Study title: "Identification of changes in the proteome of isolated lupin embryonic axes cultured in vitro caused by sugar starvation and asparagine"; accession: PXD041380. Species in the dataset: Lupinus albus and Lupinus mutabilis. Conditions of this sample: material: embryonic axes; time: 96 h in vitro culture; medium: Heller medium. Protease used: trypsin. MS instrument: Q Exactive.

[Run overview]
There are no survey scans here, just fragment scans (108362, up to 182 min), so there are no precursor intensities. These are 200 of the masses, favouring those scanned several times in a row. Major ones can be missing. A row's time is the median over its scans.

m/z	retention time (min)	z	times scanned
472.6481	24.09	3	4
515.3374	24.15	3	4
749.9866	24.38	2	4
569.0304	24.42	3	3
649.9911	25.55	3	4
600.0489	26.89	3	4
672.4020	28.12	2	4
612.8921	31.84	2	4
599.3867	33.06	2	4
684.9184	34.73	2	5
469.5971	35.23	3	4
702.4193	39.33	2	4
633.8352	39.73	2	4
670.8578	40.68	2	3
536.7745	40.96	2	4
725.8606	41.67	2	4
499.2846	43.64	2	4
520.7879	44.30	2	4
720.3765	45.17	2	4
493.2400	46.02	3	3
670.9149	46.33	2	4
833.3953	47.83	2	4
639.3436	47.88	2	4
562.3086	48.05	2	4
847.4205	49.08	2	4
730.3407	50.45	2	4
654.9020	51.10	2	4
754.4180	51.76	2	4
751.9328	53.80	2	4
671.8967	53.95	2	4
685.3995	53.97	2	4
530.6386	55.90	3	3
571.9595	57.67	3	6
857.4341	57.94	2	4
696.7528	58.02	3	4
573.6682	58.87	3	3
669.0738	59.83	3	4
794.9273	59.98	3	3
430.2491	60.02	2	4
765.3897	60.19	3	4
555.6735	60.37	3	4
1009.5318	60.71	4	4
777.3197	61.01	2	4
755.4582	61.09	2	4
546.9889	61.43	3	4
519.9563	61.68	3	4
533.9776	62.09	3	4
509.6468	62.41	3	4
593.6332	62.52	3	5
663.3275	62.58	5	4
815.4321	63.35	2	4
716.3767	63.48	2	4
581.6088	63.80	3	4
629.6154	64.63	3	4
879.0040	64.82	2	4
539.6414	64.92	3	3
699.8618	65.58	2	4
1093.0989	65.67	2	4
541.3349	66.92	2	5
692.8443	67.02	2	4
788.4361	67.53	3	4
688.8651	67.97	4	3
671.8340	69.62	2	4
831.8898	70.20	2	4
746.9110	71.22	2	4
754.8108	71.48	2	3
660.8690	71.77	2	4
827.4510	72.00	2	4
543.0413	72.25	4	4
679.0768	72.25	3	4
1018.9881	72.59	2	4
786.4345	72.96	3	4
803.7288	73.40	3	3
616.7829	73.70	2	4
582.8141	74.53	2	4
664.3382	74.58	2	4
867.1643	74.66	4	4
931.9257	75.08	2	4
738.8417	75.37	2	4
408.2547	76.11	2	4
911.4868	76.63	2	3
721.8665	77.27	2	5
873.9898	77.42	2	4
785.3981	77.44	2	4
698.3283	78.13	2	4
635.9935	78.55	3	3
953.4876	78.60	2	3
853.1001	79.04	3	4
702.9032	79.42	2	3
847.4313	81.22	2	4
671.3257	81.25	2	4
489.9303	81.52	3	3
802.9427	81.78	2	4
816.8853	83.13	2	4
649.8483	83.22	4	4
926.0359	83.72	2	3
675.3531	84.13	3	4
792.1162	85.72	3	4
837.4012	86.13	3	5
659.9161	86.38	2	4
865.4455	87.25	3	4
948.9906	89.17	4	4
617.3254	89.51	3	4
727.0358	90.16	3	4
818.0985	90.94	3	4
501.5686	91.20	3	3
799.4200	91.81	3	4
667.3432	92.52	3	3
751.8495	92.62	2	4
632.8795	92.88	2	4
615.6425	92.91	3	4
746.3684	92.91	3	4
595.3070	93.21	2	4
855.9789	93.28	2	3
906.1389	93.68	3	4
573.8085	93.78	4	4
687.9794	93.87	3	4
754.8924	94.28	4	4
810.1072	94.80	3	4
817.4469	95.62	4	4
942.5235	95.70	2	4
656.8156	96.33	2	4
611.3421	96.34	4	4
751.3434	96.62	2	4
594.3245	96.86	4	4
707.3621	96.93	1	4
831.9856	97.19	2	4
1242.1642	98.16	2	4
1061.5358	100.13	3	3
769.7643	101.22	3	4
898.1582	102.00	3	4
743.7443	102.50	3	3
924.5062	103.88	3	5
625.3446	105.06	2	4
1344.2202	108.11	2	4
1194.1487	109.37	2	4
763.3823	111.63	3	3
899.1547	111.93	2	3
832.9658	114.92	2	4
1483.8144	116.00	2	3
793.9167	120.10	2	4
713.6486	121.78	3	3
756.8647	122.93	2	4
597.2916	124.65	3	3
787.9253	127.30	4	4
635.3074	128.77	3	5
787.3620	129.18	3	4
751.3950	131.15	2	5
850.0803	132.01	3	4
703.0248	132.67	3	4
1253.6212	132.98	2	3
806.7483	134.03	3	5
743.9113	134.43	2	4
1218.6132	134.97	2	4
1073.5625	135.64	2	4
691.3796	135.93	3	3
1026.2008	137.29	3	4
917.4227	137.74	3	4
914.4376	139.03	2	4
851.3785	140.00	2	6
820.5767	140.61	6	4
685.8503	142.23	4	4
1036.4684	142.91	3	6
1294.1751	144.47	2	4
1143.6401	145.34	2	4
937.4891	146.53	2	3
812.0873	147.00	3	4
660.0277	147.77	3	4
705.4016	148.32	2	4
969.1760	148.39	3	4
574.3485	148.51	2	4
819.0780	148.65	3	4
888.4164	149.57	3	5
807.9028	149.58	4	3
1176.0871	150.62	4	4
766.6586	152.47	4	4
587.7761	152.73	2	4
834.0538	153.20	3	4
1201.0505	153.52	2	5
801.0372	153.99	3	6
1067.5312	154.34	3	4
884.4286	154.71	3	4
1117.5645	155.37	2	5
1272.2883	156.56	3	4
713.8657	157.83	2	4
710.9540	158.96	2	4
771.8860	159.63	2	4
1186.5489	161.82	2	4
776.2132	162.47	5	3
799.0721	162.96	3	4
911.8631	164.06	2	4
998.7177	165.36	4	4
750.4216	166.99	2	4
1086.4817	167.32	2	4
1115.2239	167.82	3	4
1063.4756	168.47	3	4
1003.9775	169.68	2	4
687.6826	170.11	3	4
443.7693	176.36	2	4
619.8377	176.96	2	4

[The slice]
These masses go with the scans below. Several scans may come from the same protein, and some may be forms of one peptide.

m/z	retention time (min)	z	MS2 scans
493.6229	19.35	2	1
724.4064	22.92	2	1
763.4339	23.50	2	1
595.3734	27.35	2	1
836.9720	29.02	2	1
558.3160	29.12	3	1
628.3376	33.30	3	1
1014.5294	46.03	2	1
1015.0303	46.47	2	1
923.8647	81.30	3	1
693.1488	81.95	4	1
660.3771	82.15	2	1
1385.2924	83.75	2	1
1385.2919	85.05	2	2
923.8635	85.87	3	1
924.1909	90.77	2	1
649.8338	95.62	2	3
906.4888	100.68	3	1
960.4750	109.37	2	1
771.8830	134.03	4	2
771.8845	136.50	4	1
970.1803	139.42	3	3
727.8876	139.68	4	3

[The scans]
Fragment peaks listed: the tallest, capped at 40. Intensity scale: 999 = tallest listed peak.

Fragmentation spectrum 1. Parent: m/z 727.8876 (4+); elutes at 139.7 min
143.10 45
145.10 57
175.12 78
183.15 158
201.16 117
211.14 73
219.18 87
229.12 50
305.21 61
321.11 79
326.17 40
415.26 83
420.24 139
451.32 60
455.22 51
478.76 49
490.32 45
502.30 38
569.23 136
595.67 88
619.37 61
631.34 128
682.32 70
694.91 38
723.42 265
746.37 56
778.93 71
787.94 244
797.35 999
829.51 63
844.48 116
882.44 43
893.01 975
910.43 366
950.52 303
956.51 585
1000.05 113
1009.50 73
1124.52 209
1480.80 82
Labelled peaks:
175.12	y1 +R
502.30	y4 +VVE
631.34	y5 +E
746.37	y6 +D
956.51	y8 +PL
478.76	y8 2+
694.91	y9 2+ +K(+304.21)
723.42	y10 2+ +G
787.94	y11 2+ +E
844.48	y12 2+ +I
893.01	y13 2+ +P
595.67	y13 3+
950.52	y14 2+ +D
1000.05	y15 2+ +V
420.24	b1 +(+304.21)-D
569.23	b2 +C(+45.99)
682.32	b3 +L
797.35	b4 +D
910.43	b5 +I
1009.50	b6 +V
1124.52	b7 +D
778.93	y11-H2O 2+
882.44	a5
183.15	int(PI-CO)
211.14	int(PI)
326.17	int(DPI)
455.22	int(DPIE)
619.37	int(EGK(+304.21))
829.51	int(PIEGK(+304.21))
305.21	intact tag
ID: (+304.21)-DC(+45.99)LDIVDPIEGK(+304.21)PLDEVVER (0.99)
Protein: Glycoside hydrolase 123 catalytic domain-containing protein (Lalb_Chr11g0062371, A0A6A4PPR6, Lupinus albus)

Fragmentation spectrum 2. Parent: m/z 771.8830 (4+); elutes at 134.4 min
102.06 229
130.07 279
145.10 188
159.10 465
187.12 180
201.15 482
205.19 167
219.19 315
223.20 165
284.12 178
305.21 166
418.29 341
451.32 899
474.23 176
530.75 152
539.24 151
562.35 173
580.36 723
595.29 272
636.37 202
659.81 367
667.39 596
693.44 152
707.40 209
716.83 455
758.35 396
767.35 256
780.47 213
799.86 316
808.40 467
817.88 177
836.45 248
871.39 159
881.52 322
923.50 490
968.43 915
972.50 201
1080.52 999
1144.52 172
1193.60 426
Labelled peaks:
451.32	y1 +K(+304.21)
580.36	y2 +E
693.44	y3 +I
923.50	y5 +DD
595.29	b8 2+
659.81	b9 2+ +E
716.83	b10 2+ +N
767.35	b11 2+ +T
817.88	b12 2+ +T
968.43	b14 2+ +WD
758.35	b11-H2O 2+
562.35	a3
305.21	intact tag
ID: (+304.21)-STPHAC(+45.99)LEENTTWDLIDDIEK(+304.21) (0.99)
Protein: Proline iminopeptidase (Lalb_Chr15g0090221, A0A6A4PE42, Lupinus albus)

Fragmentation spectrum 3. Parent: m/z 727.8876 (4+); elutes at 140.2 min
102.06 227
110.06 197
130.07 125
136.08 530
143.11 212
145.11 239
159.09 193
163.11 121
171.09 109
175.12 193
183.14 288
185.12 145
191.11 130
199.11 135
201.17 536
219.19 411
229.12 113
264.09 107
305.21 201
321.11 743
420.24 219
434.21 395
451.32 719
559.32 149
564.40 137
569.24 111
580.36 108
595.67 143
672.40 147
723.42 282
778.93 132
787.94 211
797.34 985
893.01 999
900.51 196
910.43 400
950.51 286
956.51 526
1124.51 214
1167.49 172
The same precursor as scan 1. Recurring here: that scan's b5, y1, y8, y10 2+, y11 2+, y13 2+, y13 3+ and y14 2+.
Labelled peaks:
175.12	y1 +R
956.51	y8
723.42	y10 2+ +GK(+304.21)
787.94	y11 2+ +E
893.01	y13 2+ +PI
595.67	y13 3+
950.51	y14 2+ +D
420.24	b1 +(+304.21)-D
569.24	b2 +C(+45.99)
797.34	b4 +LD
910.43	b5 +I
778.93	y11-H2O 2+
229.12	int(LD)
305.21	intact tag
ID: (+304.21)-DC(+45.99)LDIVDPIEGK(+304.21)PLDEVVER (0.99)
Protein: Glycoside hydrolase 123 catalytic domain-containing protein (Lalb_Chr11g0062371, A0A6A4PPR6, Lupinus albus)

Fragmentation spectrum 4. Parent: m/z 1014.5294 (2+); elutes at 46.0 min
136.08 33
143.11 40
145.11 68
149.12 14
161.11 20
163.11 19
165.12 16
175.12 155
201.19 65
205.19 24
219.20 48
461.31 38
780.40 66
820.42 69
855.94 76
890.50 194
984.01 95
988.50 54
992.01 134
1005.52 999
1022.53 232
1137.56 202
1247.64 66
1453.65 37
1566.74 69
Labelled peaks:
175.12	y1 +R
780.40	y7
1022.53	y9 +IE
1137.56	y10 +D
1453.65	y13 +NSD
1566.74	y14 +L
461.31	b1 +(+304.21)-R
890.50	b5
1005.52	b6 +D
1247.64	b8 +IE
820.42	b11 2+ +TQY
855.94	b12 2+ +A
988.50	b6-NH3
136.08	immonium Y
ID: (+304.21)-RLNSDDIETQYAAAR with an M+1 precursor (0.99)
Protein: Proline iminopeptidase (Lalb_Chr15g0090221, A0A6A4PE42, Lupinus albus)

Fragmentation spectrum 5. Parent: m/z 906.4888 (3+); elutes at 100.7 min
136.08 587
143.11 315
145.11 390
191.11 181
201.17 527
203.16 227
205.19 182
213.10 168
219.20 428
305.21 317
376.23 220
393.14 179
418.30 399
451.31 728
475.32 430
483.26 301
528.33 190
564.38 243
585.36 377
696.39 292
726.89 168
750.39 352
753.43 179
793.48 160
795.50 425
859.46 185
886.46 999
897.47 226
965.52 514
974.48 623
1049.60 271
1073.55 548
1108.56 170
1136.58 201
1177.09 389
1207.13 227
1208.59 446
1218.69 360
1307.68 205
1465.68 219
Labelled peaks:
451.31	y1 +K(+304.21)
1218.69	y8
793.48	b4
1049.60	b7 +AAN
750.39	b11 2+
305.21	intact tag
ID: (+304.21)-FIVEAANHPTDPEADEILK(+304.21) (0.35) / something unlisted (0.65)
Protein: Glutamate dehydrogenase (Lalb_Chr02g0157111, A0A6A4R101, Lupinus albus), if the peptide is right

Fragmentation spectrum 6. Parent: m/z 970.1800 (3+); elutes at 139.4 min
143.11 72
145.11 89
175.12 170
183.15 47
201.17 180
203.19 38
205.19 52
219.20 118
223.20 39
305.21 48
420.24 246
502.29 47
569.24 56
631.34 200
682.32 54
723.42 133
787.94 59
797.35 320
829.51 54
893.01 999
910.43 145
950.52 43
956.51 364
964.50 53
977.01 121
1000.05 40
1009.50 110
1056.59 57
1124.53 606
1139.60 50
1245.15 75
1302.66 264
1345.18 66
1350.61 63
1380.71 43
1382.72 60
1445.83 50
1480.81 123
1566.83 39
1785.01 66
Same neutral mass as scan 1, at another charge and at about the same time. Shared peaks include that scan's y4, y5, y8, y10 2+, y11 2+, y13 2+, y14 2+ and y15 2+.
Labelled peaks:
175.12	y1 +R
502.29	y4 +VVE
631.34	y5 +E
956.51	y8 +PLD
1445.83	y10 +GK(+304.21)
723.42	y10 2+
787.94	y11 2+ +E
1785.01	y13 +PI
893.01	y13 2+
950.52	y14 2+ +D
1000.05	y15 2+ +V
1056.59	y16 2+ +I
1245.15	y19 2+ +C(+45.99)LD
420.24	b1 +(+304.21)-D
569.24	b2 +C(+45.99)
682.32	b3 +L
797.35	b4 +D
910.43	b5 +I
1009.50	b6 +V
1124.53	b7 +D
977.01	b12 2+
1139.60	b15 2+ +PLD
964.50	precursor-NH3 3+
829.51	int(PIEGK(+304.21))
305.21	intact tag
ID: (+304.21)-DC(+45.99)LDIVDPIEGK(+304.21)PLDEVVER (0.99)
Protein: Glycoside hydrolase 123 catalytic domain-containing protein (Lalb_Chr11g0062371, A0A6A4PPR6, Lupinus albus)

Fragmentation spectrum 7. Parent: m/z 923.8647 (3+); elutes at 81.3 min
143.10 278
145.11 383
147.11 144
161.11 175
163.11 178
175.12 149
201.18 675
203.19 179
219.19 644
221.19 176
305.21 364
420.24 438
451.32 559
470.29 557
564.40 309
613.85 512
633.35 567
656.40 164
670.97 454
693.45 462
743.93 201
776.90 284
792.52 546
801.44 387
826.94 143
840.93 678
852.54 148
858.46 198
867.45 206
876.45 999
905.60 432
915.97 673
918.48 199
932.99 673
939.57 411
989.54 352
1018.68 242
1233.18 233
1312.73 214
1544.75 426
Labelled peaks:
451.32	y1 +K(+304.21)
564.40	y2 +L
693.45	y3 +E
792.52	y4 +V
905.60	y5 +L
1018.68	y6 +L
939.57	b3 +(+304.21)-SK(+304.21)D
470.29	b3 2+
633.35	b6 2+ +PND
776.90	b9 2+ +GTE
840.93	b10 2+ +Q
876.45	b11 2+ +A
932.99	b12 2+ +L
989.54	b13 2+ +L
867.45	b11-H2O 2+
305.21	intact tag
ID: (+304.21)-SK(+304.21)DPNDGTEQALLVELK(+304.21) (0.99)
Protein: Dehydroascorbate reductase (LLUT_LOCUS21711, A0AAV1XGC8, Lupinus luteus)

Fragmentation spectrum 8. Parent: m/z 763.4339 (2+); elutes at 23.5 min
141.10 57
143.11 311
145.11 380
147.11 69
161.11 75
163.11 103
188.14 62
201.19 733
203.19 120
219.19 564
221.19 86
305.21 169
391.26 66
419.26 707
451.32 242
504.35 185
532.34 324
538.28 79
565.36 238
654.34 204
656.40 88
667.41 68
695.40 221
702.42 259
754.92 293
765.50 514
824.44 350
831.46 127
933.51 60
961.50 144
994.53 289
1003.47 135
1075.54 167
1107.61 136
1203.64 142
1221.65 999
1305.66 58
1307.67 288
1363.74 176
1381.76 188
Labelled peaks:
451.32	y1 +K(+304.21)
565.36	y2 +N
702.42	y3 +H
831.46	y4 +E
994.53	y5 +Y
1107.61	y6 +I
419.26	b1 +(+304.21)-N
532.34	b2 +I
695.40	b3 +Y
824.44	b4 +E
961.50	b5 +H
1075.54	b6 +N
538.28	b6 2+
504.35	a2
667.41	a3
933.51	a5
754.92	precursor-NH3 2+
305.21	intact tag
ID: (+304.21)-NIYEHNK(+304.21) (0.99)
Protein: Putative aldolase-type TIM barrel, pyruvate/Phosphoenolpyruvate kinase-like protein (Lalb_Chr16g0391041, A0A6A4PDU0, Lupinus albus)

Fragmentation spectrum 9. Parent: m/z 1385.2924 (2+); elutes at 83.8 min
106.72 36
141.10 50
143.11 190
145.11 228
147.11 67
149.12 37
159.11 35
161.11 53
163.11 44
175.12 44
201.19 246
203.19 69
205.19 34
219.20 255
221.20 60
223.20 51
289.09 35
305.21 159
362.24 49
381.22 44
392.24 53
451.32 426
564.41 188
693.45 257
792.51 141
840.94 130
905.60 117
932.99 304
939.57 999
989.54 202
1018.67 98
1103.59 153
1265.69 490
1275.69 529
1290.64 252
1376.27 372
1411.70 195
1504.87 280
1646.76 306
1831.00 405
The same neutral mass as scan 7, in a different charge state, but 2 min later. The peaks in common include that scan's b12 2+, b13 2+, y1, y2, y3, y4, y5 and y6.
Labelled peaks:
451.32	y1 +K(+304.21)
564.41	y2 +L
693.45	y3 +E
792.51	y4 +V
905.60	y5 +L
1018.67	y6 +L
1504.87	y11
1831.00	y14 +PND
392.24	b1 +(+304.21)-S
939.57	b3 +K(+304.21)D
1265.69	b6 +PND
840.94	b10 2+
932.99	b12 2+ +AL
989.54	b13 2+ +L
1103.59	b15 2+ +VE
1376.27	precursor-H2O 2+
305.21	intact tag
ID: (+304.21)-SK(+304.21)DPNDGTEQALLVELK(+304.21) (0.99)
Protein: Dehydroascorbate reductase (LLUT_LOCUS21711, A0AAV1XGC8, Lupinus luteus)

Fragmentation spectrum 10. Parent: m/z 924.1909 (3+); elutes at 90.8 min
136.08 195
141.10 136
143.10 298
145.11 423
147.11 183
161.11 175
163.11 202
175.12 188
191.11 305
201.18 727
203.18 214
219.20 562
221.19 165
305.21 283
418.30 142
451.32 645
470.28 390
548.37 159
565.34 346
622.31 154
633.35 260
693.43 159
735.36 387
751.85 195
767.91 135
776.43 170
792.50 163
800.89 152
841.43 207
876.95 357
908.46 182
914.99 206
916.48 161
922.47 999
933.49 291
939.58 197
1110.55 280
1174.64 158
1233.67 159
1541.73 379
Compared with scan 7, the neutral mass is about 0.98 Da heavier. The peaks in common include scan 7's b3, b3 2+, b6 2+, y1, y3 and y4. Moved by the same mass, divided by the ion's charge: scan 7's b10 2+ to 841.43, b11 2+ to 876.95, b12 2+ to 933.49.
Labelled peaks:
451.32	y1 +K(+304.21)
693.43	y3 +EL
792.50	y4 +V
916.48	y14 2+
939.58	b3 +(+304.21)-SK(+304.21)D
470.28	b3 2+
633.35	b6 2+ +PND
841.43	b10 2+
876.95	b11 2+ +A
933.49	b12 2+ +L
767.91	b9-H2O 2+
305.21	intact tag
ID: (+304.21)-SK(+304.21)DPNDGTEQ(+0.98)ALLVELK(+304.21) (0.85) / (+304.21)-SK(+304.21)DPN(+0.98)DGTEQALLVELK(+304.21) (0.10)
Positional isomers that this scan does not fully resolve.
Protein: Dehydroascorbate reductase (LLUT_LOCUS21711, A0AAV1XGC8, Lupinus luteus)

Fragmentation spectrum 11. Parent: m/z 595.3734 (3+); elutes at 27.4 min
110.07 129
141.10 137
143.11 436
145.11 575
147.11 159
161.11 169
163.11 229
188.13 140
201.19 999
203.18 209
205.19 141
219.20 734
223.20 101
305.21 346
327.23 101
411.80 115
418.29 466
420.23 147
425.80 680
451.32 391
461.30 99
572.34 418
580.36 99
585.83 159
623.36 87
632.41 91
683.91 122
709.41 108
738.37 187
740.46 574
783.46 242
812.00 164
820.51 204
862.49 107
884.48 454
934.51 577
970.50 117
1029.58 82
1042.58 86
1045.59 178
Labelled peaks:
451.32	y1 +K(+304.21)
580.36	y2 +E
934.51	y5 +PQE
683.91	y6 2+ +K(+304.21)
418.29	b1 +(+304.21)-L
425.80	b2 2+ +K(+304.21)
305.21	intact tag
ID: (+304.21)-LK(+304.21)PQEEK(+304.21) (0.99)
Protein: Putative proteasome endopeptidase complex (Lalb_Chr25g0289641, A0A6A4MX35, Lupinus albus)

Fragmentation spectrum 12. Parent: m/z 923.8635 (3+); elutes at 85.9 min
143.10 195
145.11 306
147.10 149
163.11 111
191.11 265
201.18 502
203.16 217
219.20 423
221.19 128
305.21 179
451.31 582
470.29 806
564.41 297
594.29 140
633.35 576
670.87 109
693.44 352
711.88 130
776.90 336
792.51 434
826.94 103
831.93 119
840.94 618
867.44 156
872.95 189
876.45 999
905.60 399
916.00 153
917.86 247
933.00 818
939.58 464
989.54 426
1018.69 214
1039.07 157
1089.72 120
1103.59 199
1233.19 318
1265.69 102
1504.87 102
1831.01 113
The same neutral mass as scan 9, in a different charge state, but 2 min later. Shared peaks include scan 9's y1, y2, y3, y4, y5, y6, y11 and y14.
Labelled peaks:
451.31	y1 +K(+304.21)
564.41	y2 +L
693.44	y3 +E
792.51	y4 +V
905.60	y5 +L
1018.69	y6 +L
1089.72	y7 +A
1504.87	y11
1831.01	y14 +PND
916.00	y14 2+
939.58	b3 +(+304.21)-SK(+304.21)D
470.29	b3 2+
1265.69	b6 +PND
633.35	b6 2+
776.90	b9 2+ +GTE
840.94	b10 2+ +Q
876.45	b11 2+ +A
933.00	b12 2+ +L
989.54	b13 2+ +L
1039.07	b14 2+ +V
1103.59	b15 2+ +E
831.93	b10-H2O 2+
867.44	b11-H2O 2+
917.86	precursor-H2O 3+
305.21	intact tag
ID: (+304.21)-SK(+304.21)DPNDGTEQALLVELK(+304.21) (0.99)
Protein: Dehydroascorbate reductase (LLUT_LOCUS21711, A0AAV1XGC8, Lupinus luteus)

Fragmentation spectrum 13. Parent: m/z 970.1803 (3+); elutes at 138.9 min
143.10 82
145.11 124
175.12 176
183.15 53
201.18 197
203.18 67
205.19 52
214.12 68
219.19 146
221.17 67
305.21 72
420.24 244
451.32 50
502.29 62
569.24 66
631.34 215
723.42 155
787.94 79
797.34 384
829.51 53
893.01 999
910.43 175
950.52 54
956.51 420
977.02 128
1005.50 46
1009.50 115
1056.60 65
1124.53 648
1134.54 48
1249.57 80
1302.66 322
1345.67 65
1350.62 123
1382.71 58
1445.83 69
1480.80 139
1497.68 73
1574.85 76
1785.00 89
The same precursor as scan 6. Shared peaks include that scan's y8, y10, y10 2+, y11 2+, y13, y13 2+, y14 2+ and y16 2+.
Labelled peaks:
175.12	y1 +R
631.34	y5
956.51	y8 +PLD
1445.83	y10 +GK(+304.21)
723.42	y10 2+
787.94	y11 2+ +E
1785.00	y13 +PI
893.01	y13 2+
950.52	y14 2+ +D
1056.60	y16 2+ +IV
420.24	b1 +(+304.21)-D
569.24	b2 +C(+45.99)
797.34	b4 +LD
910.43	b5 +I
1009.50	b6 +V
1124.53	b7 +D
977.02	b12 2+
829.51	int(PIEGK(+304.21))
305.21	intact tag
ID: (+304.21)-DC(+45.99)LDIVDPIEGK(+304.21)PLDEVVER (0.99)
Protein: Glycoside hydrolase 123 catalytic domain-containing protein (Lalb_Chr11g0062371, A0A6A4PPR6, Lupinus albus)

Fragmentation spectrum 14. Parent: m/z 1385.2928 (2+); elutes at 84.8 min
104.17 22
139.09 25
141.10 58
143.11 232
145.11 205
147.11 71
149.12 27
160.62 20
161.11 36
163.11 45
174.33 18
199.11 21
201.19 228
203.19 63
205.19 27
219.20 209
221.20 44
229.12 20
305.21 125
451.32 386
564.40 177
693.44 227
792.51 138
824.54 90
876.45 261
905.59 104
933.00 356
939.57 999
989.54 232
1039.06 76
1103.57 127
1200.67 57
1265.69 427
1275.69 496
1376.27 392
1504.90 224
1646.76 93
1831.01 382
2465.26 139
The same precursor as scan 9. The peaks in common include that scan's b13 2+, y1, y2, y3, y4, y5, y11 and y14.
Labelled peaks:
451.32	y1 +K(+304.21)
564.40	y2 +L
693.44	y3 +E
792.51	y4 +V
905.59	y5 +L
1504.90	y11
1831.01	y14 +PND
824.54	b2 +(+304.21)-SK(+304.21)
939.57	b3 +D
1265.69	b6 +PND
876.45	b11 2+
933.00	b12 2+ +L
989.54	b13 2+ +L
1039.06	b14 2+ +V
1376.27	precursor-H2O 2+
305.21	intact tag
ID: (+304.21)-SK(+304.21)DPNDGTEQALLVELK(+304.21) (0.99)
Protein: Dehydroascorbate reductase (LLUT_LOCUS21711, A0AAV1XGC8, Lupinus luteus)

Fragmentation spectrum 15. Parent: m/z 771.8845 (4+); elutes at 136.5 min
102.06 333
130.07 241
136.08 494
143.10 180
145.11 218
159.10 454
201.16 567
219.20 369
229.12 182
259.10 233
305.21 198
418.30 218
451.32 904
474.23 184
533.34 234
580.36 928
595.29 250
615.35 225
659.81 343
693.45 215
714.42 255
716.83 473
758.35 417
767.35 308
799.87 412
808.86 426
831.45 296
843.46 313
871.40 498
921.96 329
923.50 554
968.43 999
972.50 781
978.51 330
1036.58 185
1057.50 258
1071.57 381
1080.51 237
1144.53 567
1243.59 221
Same precursor as scan 2, but 2 min later. The peaks in common include scan 2's b9 2+, b10 2+, b11 2+, b14 2+, y1, y2, y3 and y5.
Labelled peaks:
451.32	y1 +K(+304.21)
580.36	y2 +E
693.45	y3 +I
923.50	y5 +DD
1036.58	y6 +I
595.29	b8 2+
659.81	b9 2+ +E
716.83	b10 2+ +N
767.35	b11 2+ +T
968.43	b14 2+ +TWD
758.35	b11-H2O 2+
808.86	b12-H2O 2+
305.21	intact tag
ID: (+304.21)-STPHAC(+45.99)LEENTTWDLIDDIEK(+304.21) (0.99)
Protein: Proline iminopeptidase (Lalb_Chr15g0090221, A0A6A4PE42, Lupinus albus)
Further peaks fit a co-eluting peptide: (+304.21)-YFVEEVVSSVDESDLHR [z=3] - b2 615.35, b3 714.42, b4 843.46, b5 972.50, y9 1057.50, b6 1071.57, y10 1144.53, y11 1243.59

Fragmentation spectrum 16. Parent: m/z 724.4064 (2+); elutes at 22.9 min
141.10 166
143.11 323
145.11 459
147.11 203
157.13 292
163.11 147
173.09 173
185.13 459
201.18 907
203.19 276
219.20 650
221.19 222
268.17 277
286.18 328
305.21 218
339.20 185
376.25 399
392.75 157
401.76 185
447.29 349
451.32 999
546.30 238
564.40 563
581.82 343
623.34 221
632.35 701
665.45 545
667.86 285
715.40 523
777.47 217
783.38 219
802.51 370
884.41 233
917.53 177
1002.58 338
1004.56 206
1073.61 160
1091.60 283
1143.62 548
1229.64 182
Labelled peaks:
451.32	y1 +K(+304.21)
564.40	y2 +I
665.45	y3 +T
802.51	y4 +H
917.53	y5 +D
1004.56	y6 +S
1091.60	y7 +S
546.30	y7 2+
581.82	y8 2+ +A
632.35	y9 2+ +T
667.86	y10 2+ +A
185.13	b2 +LA
286.18	b3 +T
884.41	b9
623.34	y9-H2O 2+
268.17	b3-H2O
339.20	b4-H2O
715.40	precursor-H2O 2+
305.21	intact tag
ID: LATASSDHTIK(+304.21) (0.99)
Protein: Putative transcription factor WD40-like family (Lalb_Chr04g0248201, A0A6A4QLE0, Lupinus albus)

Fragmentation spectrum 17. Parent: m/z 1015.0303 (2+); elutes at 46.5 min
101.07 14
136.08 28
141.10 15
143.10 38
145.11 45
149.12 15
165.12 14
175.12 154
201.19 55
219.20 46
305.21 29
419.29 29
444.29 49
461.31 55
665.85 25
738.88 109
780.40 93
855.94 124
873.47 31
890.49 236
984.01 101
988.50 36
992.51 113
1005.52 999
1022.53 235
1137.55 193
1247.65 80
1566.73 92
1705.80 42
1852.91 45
Labelled peaks:
175.12	y1 +R
780.40	y7
1022.53	y9 +IE
1137.55	y10 +D
1566.73	y14
461.31	b1 +(+304.21)-R
890.49	b5
1005.52	b6 +D
1247.65	b8 +IE
738.88	b10 2+ +TQ
855.94	b12 2+ +YA
1852.91	b14 +AA
873.47	b5-NH3
988.50	b6-NH3
665.85	b9-H2O 2+
136.08	immonium Y
305.21	intact tag
ID: (+304.21)-RLNSDDIETQYAAAR with an M+2 precursor (0.99)
Protein: Proline iminopeptidase (Lalb_Chr15g0090221, A0A6A4PE42, Lupinus albus)

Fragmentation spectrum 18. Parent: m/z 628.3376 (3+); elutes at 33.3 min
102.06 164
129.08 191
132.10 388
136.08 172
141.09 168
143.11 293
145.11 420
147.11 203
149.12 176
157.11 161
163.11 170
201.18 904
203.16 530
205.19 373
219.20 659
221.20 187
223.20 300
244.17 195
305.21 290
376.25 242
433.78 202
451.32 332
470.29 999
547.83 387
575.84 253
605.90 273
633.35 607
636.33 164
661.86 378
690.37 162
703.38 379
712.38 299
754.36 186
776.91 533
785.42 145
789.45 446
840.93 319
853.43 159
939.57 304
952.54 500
Against scan 12, this peptide measures about 886.58 Da lighter. Shared peaks include scan 12's b3, b3 2+, b6 2+, b9 2+ and b10 2+.
Labelled peaks:
132.10	y1 +L
939.57	b3 +(+304.21)-SK(+304.21)D
470.29	b3 2+
575.84	b5 2+ +PN
633.35	b6 2+ +D
661.86	b7 2+ +G
712.38	b8 2+ +T
776.91	b9 2+ +E
840.93	b10 2+ +Q
703.38	b8-H2O 2+
305.21	intact tag
ID: (+304.21)-SK(+304.21)DPNDGTEQAL (0.99)
Protein: Dehydroascorbate reductase (LLUT_LOCUS21711, A0AAV1XGC8, Lupinus luteus)

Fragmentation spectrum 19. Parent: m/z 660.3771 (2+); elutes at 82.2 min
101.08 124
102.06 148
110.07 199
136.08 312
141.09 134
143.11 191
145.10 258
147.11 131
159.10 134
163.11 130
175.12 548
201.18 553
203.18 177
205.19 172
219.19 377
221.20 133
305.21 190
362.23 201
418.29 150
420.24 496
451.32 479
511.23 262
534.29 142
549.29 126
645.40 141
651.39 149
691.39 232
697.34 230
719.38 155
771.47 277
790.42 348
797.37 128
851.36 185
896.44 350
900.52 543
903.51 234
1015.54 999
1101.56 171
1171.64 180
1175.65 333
Labelled peaks:
175.12	y1 +R
771.47	y7
900.52	y8 +E
420.24	b1 +(+304.21)-D
549.29	b2 +E
719.38	b4 +GL
790.42	b5 +A
903.51	b6 +L
691.39	a4
305.21	intact tag
ID: (+304.21)-DEGLALLER (0.99)
Protein: Glycoside hydrolase 123 catalytic domain-containing protein (Lalb_Chr11g0062371, A0A6A4PPR6, Lupinus albus)

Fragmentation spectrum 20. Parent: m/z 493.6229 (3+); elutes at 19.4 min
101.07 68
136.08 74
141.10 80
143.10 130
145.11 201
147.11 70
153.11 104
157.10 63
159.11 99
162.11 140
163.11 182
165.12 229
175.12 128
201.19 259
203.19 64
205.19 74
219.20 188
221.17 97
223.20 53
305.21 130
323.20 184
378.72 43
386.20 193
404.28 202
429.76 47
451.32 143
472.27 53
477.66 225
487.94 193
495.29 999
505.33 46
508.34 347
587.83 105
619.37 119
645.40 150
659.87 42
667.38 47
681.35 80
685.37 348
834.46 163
Labelled peaks:
451.32	y1 +K(+304.21)
508.34	y2 +G
645.40	y3 +H
323.20	y3 2+
404.28	b1 +(+304.21)-V
505.33	b2 +T
619.37	b3 +N
834.46	b5 +SQ
378.72	y4-NH3 2+
487.94	precursor-NH3 3+
305.21	intact tag
ID: (+304.21)-VTNSQHGK(+304.21) (0.99)
Protein: AP-1 complex subunit gamma (Lalb_Chr05g0217021, A0A6A4QGY3, Lupinus albus)

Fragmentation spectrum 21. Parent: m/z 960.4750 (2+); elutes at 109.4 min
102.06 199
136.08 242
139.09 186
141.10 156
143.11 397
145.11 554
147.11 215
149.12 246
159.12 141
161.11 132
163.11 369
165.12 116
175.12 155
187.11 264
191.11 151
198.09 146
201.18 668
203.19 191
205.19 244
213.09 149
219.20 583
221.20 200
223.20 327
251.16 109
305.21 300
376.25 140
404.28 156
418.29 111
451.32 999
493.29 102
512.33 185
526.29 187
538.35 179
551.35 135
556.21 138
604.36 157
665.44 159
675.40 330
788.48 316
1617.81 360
Labelled peaks: none
ID: unassigned

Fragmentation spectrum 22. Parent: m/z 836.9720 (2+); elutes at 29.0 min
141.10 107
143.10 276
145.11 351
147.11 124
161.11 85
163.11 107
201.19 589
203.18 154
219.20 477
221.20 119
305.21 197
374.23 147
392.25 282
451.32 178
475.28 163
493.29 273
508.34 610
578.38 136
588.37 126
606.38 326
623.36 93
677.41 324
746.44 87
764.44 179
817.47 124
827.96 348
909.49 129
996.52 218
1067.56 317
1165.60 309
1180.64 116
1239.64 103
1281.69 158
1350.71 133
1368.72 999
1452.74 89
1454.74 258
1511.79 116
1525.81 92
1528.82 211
Labelled peaks:
451.32	y1 +K(+304.21)
508.34	y2 +G
623.36	y3 +D
909.49	y6 +ASQ
996.52	y7 +S
1067.56	y8 +A
1180.64	y9 +I
1281.69	y10 +T
392.25	b1 +(+304.21)-S
493.29	b2 +T
606.38	b3 +I
677.41	b4 +A
764.44	b5 +S
1165.60	b9
475.28	b2-H2O
588.37	b3-H2O
746.44	b5-H2O
817.47	b6-H2O
578.38	a3
827.96	precursor-H2O 2+
305.21	intact tag
ID: (+304.21)-STIASASQDGK(+304.21) (0.99)
Protein: Putative transcription factor WD40-like family (Lalb_Chr04g0248201, A0A6A4QLE0, Lupinus albus)

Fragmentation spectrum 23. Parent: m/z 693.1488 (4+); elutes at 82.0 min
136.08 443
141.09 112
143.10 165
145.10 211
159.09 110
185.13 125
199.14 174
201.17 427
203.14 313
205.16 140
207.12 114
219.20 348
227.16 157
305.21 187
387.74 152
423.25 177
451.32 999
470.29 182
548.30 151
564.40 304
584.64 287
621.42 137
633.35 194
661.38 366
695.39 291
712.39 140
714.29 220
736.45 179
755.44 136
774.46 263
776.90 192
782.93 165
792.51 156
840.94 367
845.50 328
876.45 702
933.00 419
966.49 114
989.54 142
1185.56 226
Same neutral mass as scan 12, in a different charge state, but 4 min earlier. The peaks in common include that scan's b9 2+, b10 2+, b11 2+, b12 2+, b13 2+, y1, y2 and y4.
Labelled peaks:
451.32	y1 +K(+304.21)
564.40	y2 +L
792.51	y4 +VE
470.29	b3 2+ +(+304.21)-SK(+304.21)D
633.35	b6 2+ +PND
712.39	b8 2+ +GT
776.90	b9 2+ +E
840.94	b10 2+ +Q
876.45	b11 2+ +A
933.00	b12 2+ +L
989.54	b13 2+ +L
305.21	intact tag
ID: (+304.21)-SK(+304.21)DPNDGTEQALLVELK(+304.21) (0.99)
Protein: Dehydroascorbate reductase (LLUT_LOCUS21711, A0AAV1XGC8, Lupinus luteus)

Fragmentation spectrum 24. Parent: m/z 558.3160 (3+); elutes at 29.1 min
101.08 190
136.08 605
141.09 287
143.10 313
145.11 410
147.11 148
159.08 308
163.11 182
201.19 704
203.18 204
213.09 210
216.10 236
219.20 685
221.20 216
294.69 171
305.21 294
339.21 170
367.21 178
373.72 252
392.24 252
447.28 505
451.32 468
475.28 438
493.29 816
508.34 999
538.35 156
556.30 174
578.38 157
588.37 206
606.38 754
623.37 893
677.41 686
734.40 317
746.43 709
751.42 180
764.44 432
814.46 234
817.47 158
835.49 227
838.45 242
The same neutral mass as scan 22, at another charge and at about the same time. Shared peaks include that scan's b1, b2, b3, b4, b5, y1, y2 and y3.
Labelled peaks:
451.32	y1 +K(+304.21)
508.34	y2 +G
623.37	y3 +D
751.42	y4 +Q
838.45	y5 +S
392.24	b1 +(+304.21)-S
493.29	b2 +T
606.38	b3 +I
677.41	b4 +A
764.44	b5 +S
835.49	b6 +A
734.40	y4-NH3
367.21	y4-H2O 2+
475.28	b2-H2O
588.37	b3-H2O
746.43	b5-H2O
817.47	b6-H2O
578.38	a3
305.21	intact tag
ID: (+304.21)-STIASASQDGK(+304.21) (0.99)
Protein: Putative transcription factor WD40-like family (Lalb_Chr04g0248201, A0A6A4QLE0, Lupinus albus)

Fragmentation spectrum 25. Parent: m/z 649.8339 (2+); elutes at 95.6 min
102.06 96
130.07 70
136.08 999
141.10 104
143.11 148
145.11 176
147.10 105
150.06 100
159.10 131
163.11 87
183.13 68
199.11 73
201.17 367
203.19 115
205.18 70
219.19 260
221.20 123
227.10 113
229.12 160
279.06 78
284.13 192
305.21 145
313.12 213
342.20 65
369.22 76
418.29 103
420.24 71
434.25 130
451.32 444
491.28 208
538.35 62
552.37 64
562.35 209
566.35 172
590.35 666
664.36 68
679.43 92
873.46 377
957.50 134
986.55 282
Labelled peaks:
150.06	y1 +M
313.12	y2 +Y
434.25	b1 +(+304.21)-E
491.28	b2 +G
590.35	b3 +V
873.46	b6 +PEG
986.55	b7 +L
562.35	a3
284.13	int(PEG)
136.08	immonium Y
ID: (+304.21)-EGVPEGLYM (0.99)
Protein: Putative proteasome endopeptidase complex (Lalb_Chr25g0289641, A0A6A4MX35, Lupinus albus)

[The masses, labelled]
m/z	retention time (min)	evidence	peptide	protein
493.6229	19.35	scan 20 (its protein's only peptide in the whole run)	(+304.21)-VTNSQHGK(+304.21)	AP-1 complex subunit gamma (A0A6A4QGY3) (rests on one peptide)
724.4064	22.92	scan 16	LATASSDHTIK(+304.21)	Putative transcription factor WD40-like family (A0A6A4QLE0)
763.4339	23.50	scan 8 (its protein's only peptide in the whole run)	(+304.21)-NIYEHNK(+304.21)	Putative aldolase-type TIM barrel, pyruvate/Phosphoenolpyruvate kinase-like protein (A0A6A4PDU0) (rests on one peptide)
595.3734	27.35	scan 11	(+304.21)-LK(+304.21)PQEEK(+304.21)	Putative proteasome endopeptidase complex (A0A6A4MX35)
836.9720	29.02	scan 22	(+304.21)-STIASASQDGK(+304.21)	Putative transcription factor WD40-like family (A0A6A4QLE0)
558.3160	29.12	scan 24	(+304.21)-STIASASQDGK(+304.21)	Putative transcription factor WD40-like family (A0A6A4QLE0)
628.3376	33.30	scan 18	(+304.21)-SK(+304.21)DPNDGTEQAL	Dehydroascorbate reductase (A0AAV1XGC8)
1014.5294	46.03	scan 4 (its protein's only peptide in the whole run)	(+304.21)-RLNSDDIETQYAAAR with an M+1 precursor	Proline iminopeptidase (A0A6A4PE42) (rests on one peptide)
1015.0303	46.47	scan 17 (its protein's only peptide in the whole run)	(+304.21)-RLNSDDIETQYAAAR with an M+2 precursor	Proline iminopeptidase (A0A6A4PE42) (rests on one peptide)
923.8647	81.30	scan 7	(+304.21)-SK(+304.21)DPNDGTEQALLVELK(+304.21)	Dehydroascorbate reductase (A0AAV1XGC8)
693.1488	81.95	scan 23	(+304.21)-SK(+304.21)DPNDGTEQALLVELK(+304.21)	Dehydroascorbate reductase (A0AAV1XGC8)
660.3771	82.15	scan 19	(+304.21)-DEGLALLER	Glycoside hydrolase 123 catalytic domain-containing protein (A0A6A4PPR6)
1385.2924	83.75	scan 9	(+304.21)-SK(+304.21)DPNDGTEQALLVELK(+304.21)	Dehydroascorbate reductase (A0AAV1XGC8)
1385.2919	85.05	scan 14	(+304.21)-SK(+304.21)DPNDGTEQALLVELK(+304.21)	Dehydroascorbate reductase (A0AAV1XGC8)
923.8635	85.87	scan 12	(+304.21)-SK(+304.21)DPNDGTEQALLVELK(+304.21)	Dehydroascorbate reductase (A0AAV1XGC8)
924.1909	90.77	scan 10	(+304.21)-SK(+304.21)DPNDGTEQ(+0.98)ALLVELK(+304.21) (site uncertain)	Dehydroascorbate reductase (A0AAV1XGC8)
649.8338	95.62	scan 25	(+304.21)-EGVPEGLYM	Putative proteasome endopeptidase complex (A0A6A4MX35)
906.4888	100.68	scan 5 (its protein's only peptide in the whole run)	(+304.21)-FIVEAANHPTDPEADEILK(+304.21) (only a guess)	Glutamate dehydrogenase (A0A6A4R101), if the peptide is right (rests on one peptide)
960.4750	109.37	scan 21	unknown	-
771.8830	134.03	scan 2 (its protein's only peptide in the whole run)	(+304.21)-STPHAC(+45.99)LEENTTWDLIDDIEK(+304.21)	Proline iminopeptidase (A0A6A4PE42) (rests on one peptide)
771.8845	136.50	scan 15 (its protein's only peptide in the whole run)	(+304.21)-STPHAC(+45.99)LEENTTWDLIDDIEK(+304.21)	Proline iminopeptidase (A0A6A4PE42) (rests on one peptide)
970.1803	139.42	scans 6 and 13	(+304.21)-DC(+45.99)LDIVDPIEGK(+304.21)PLDEVVER	Glycoside hydrolase 123 catalytic domain-containing protein (A0A6A4PPR6)
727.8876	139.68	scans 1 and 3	(+304.21)-DC(+45.99)LDIVDPIEGK(+304.21)PLDEVVER	Glycoside hydrolase 123 catalytic domain-containing protein (A0A6A4PPR6)

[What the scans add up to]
- Scans 1, 3, 6, 13 and 19: 2 peptides of Glycoside hydrolase 123 catalytic domain-containing protein (Lalb_Chr11g0062371, A0A6A4PPR6, Lupinus albus). These scans cover residues 209-228 and 609-617 of its 647 residues.
- Scans 2, 4, 15 and 17: 2 peptides of Proline iminopeptidase (Lalb_Chr15g0090221, A0A6A4PE42, Lupinus albus). These scans cover residues 153-173 and 260-274 of its 400 residues.
- Scans 7, 9, 10, 12, 14, 18 and 23: 2 peptides of Dehydroascorbate reductase (LLUT_LOCUS21711, A0AAV1XGC8, Lupinus luteus). These scans cover residues 112-128 of its 212 residues.
- Scans 11 and 25: 2 peptides of Putative proteasome endopeptidase complex (Lalb_Chr25g0289641, A0A6A4MX35, Lupinus albus). These scans cover residues 91-97 and 438-446 of its 446 residues.
- Scans 16, 22 and 24: 2 peptides of Putative transcription factor WD40-like family (Lalb_Chr04g0248201, A0A6A4QLE0, Lupinus albus). These scans cover residues 26-36 and 226-236 of its 301 residues.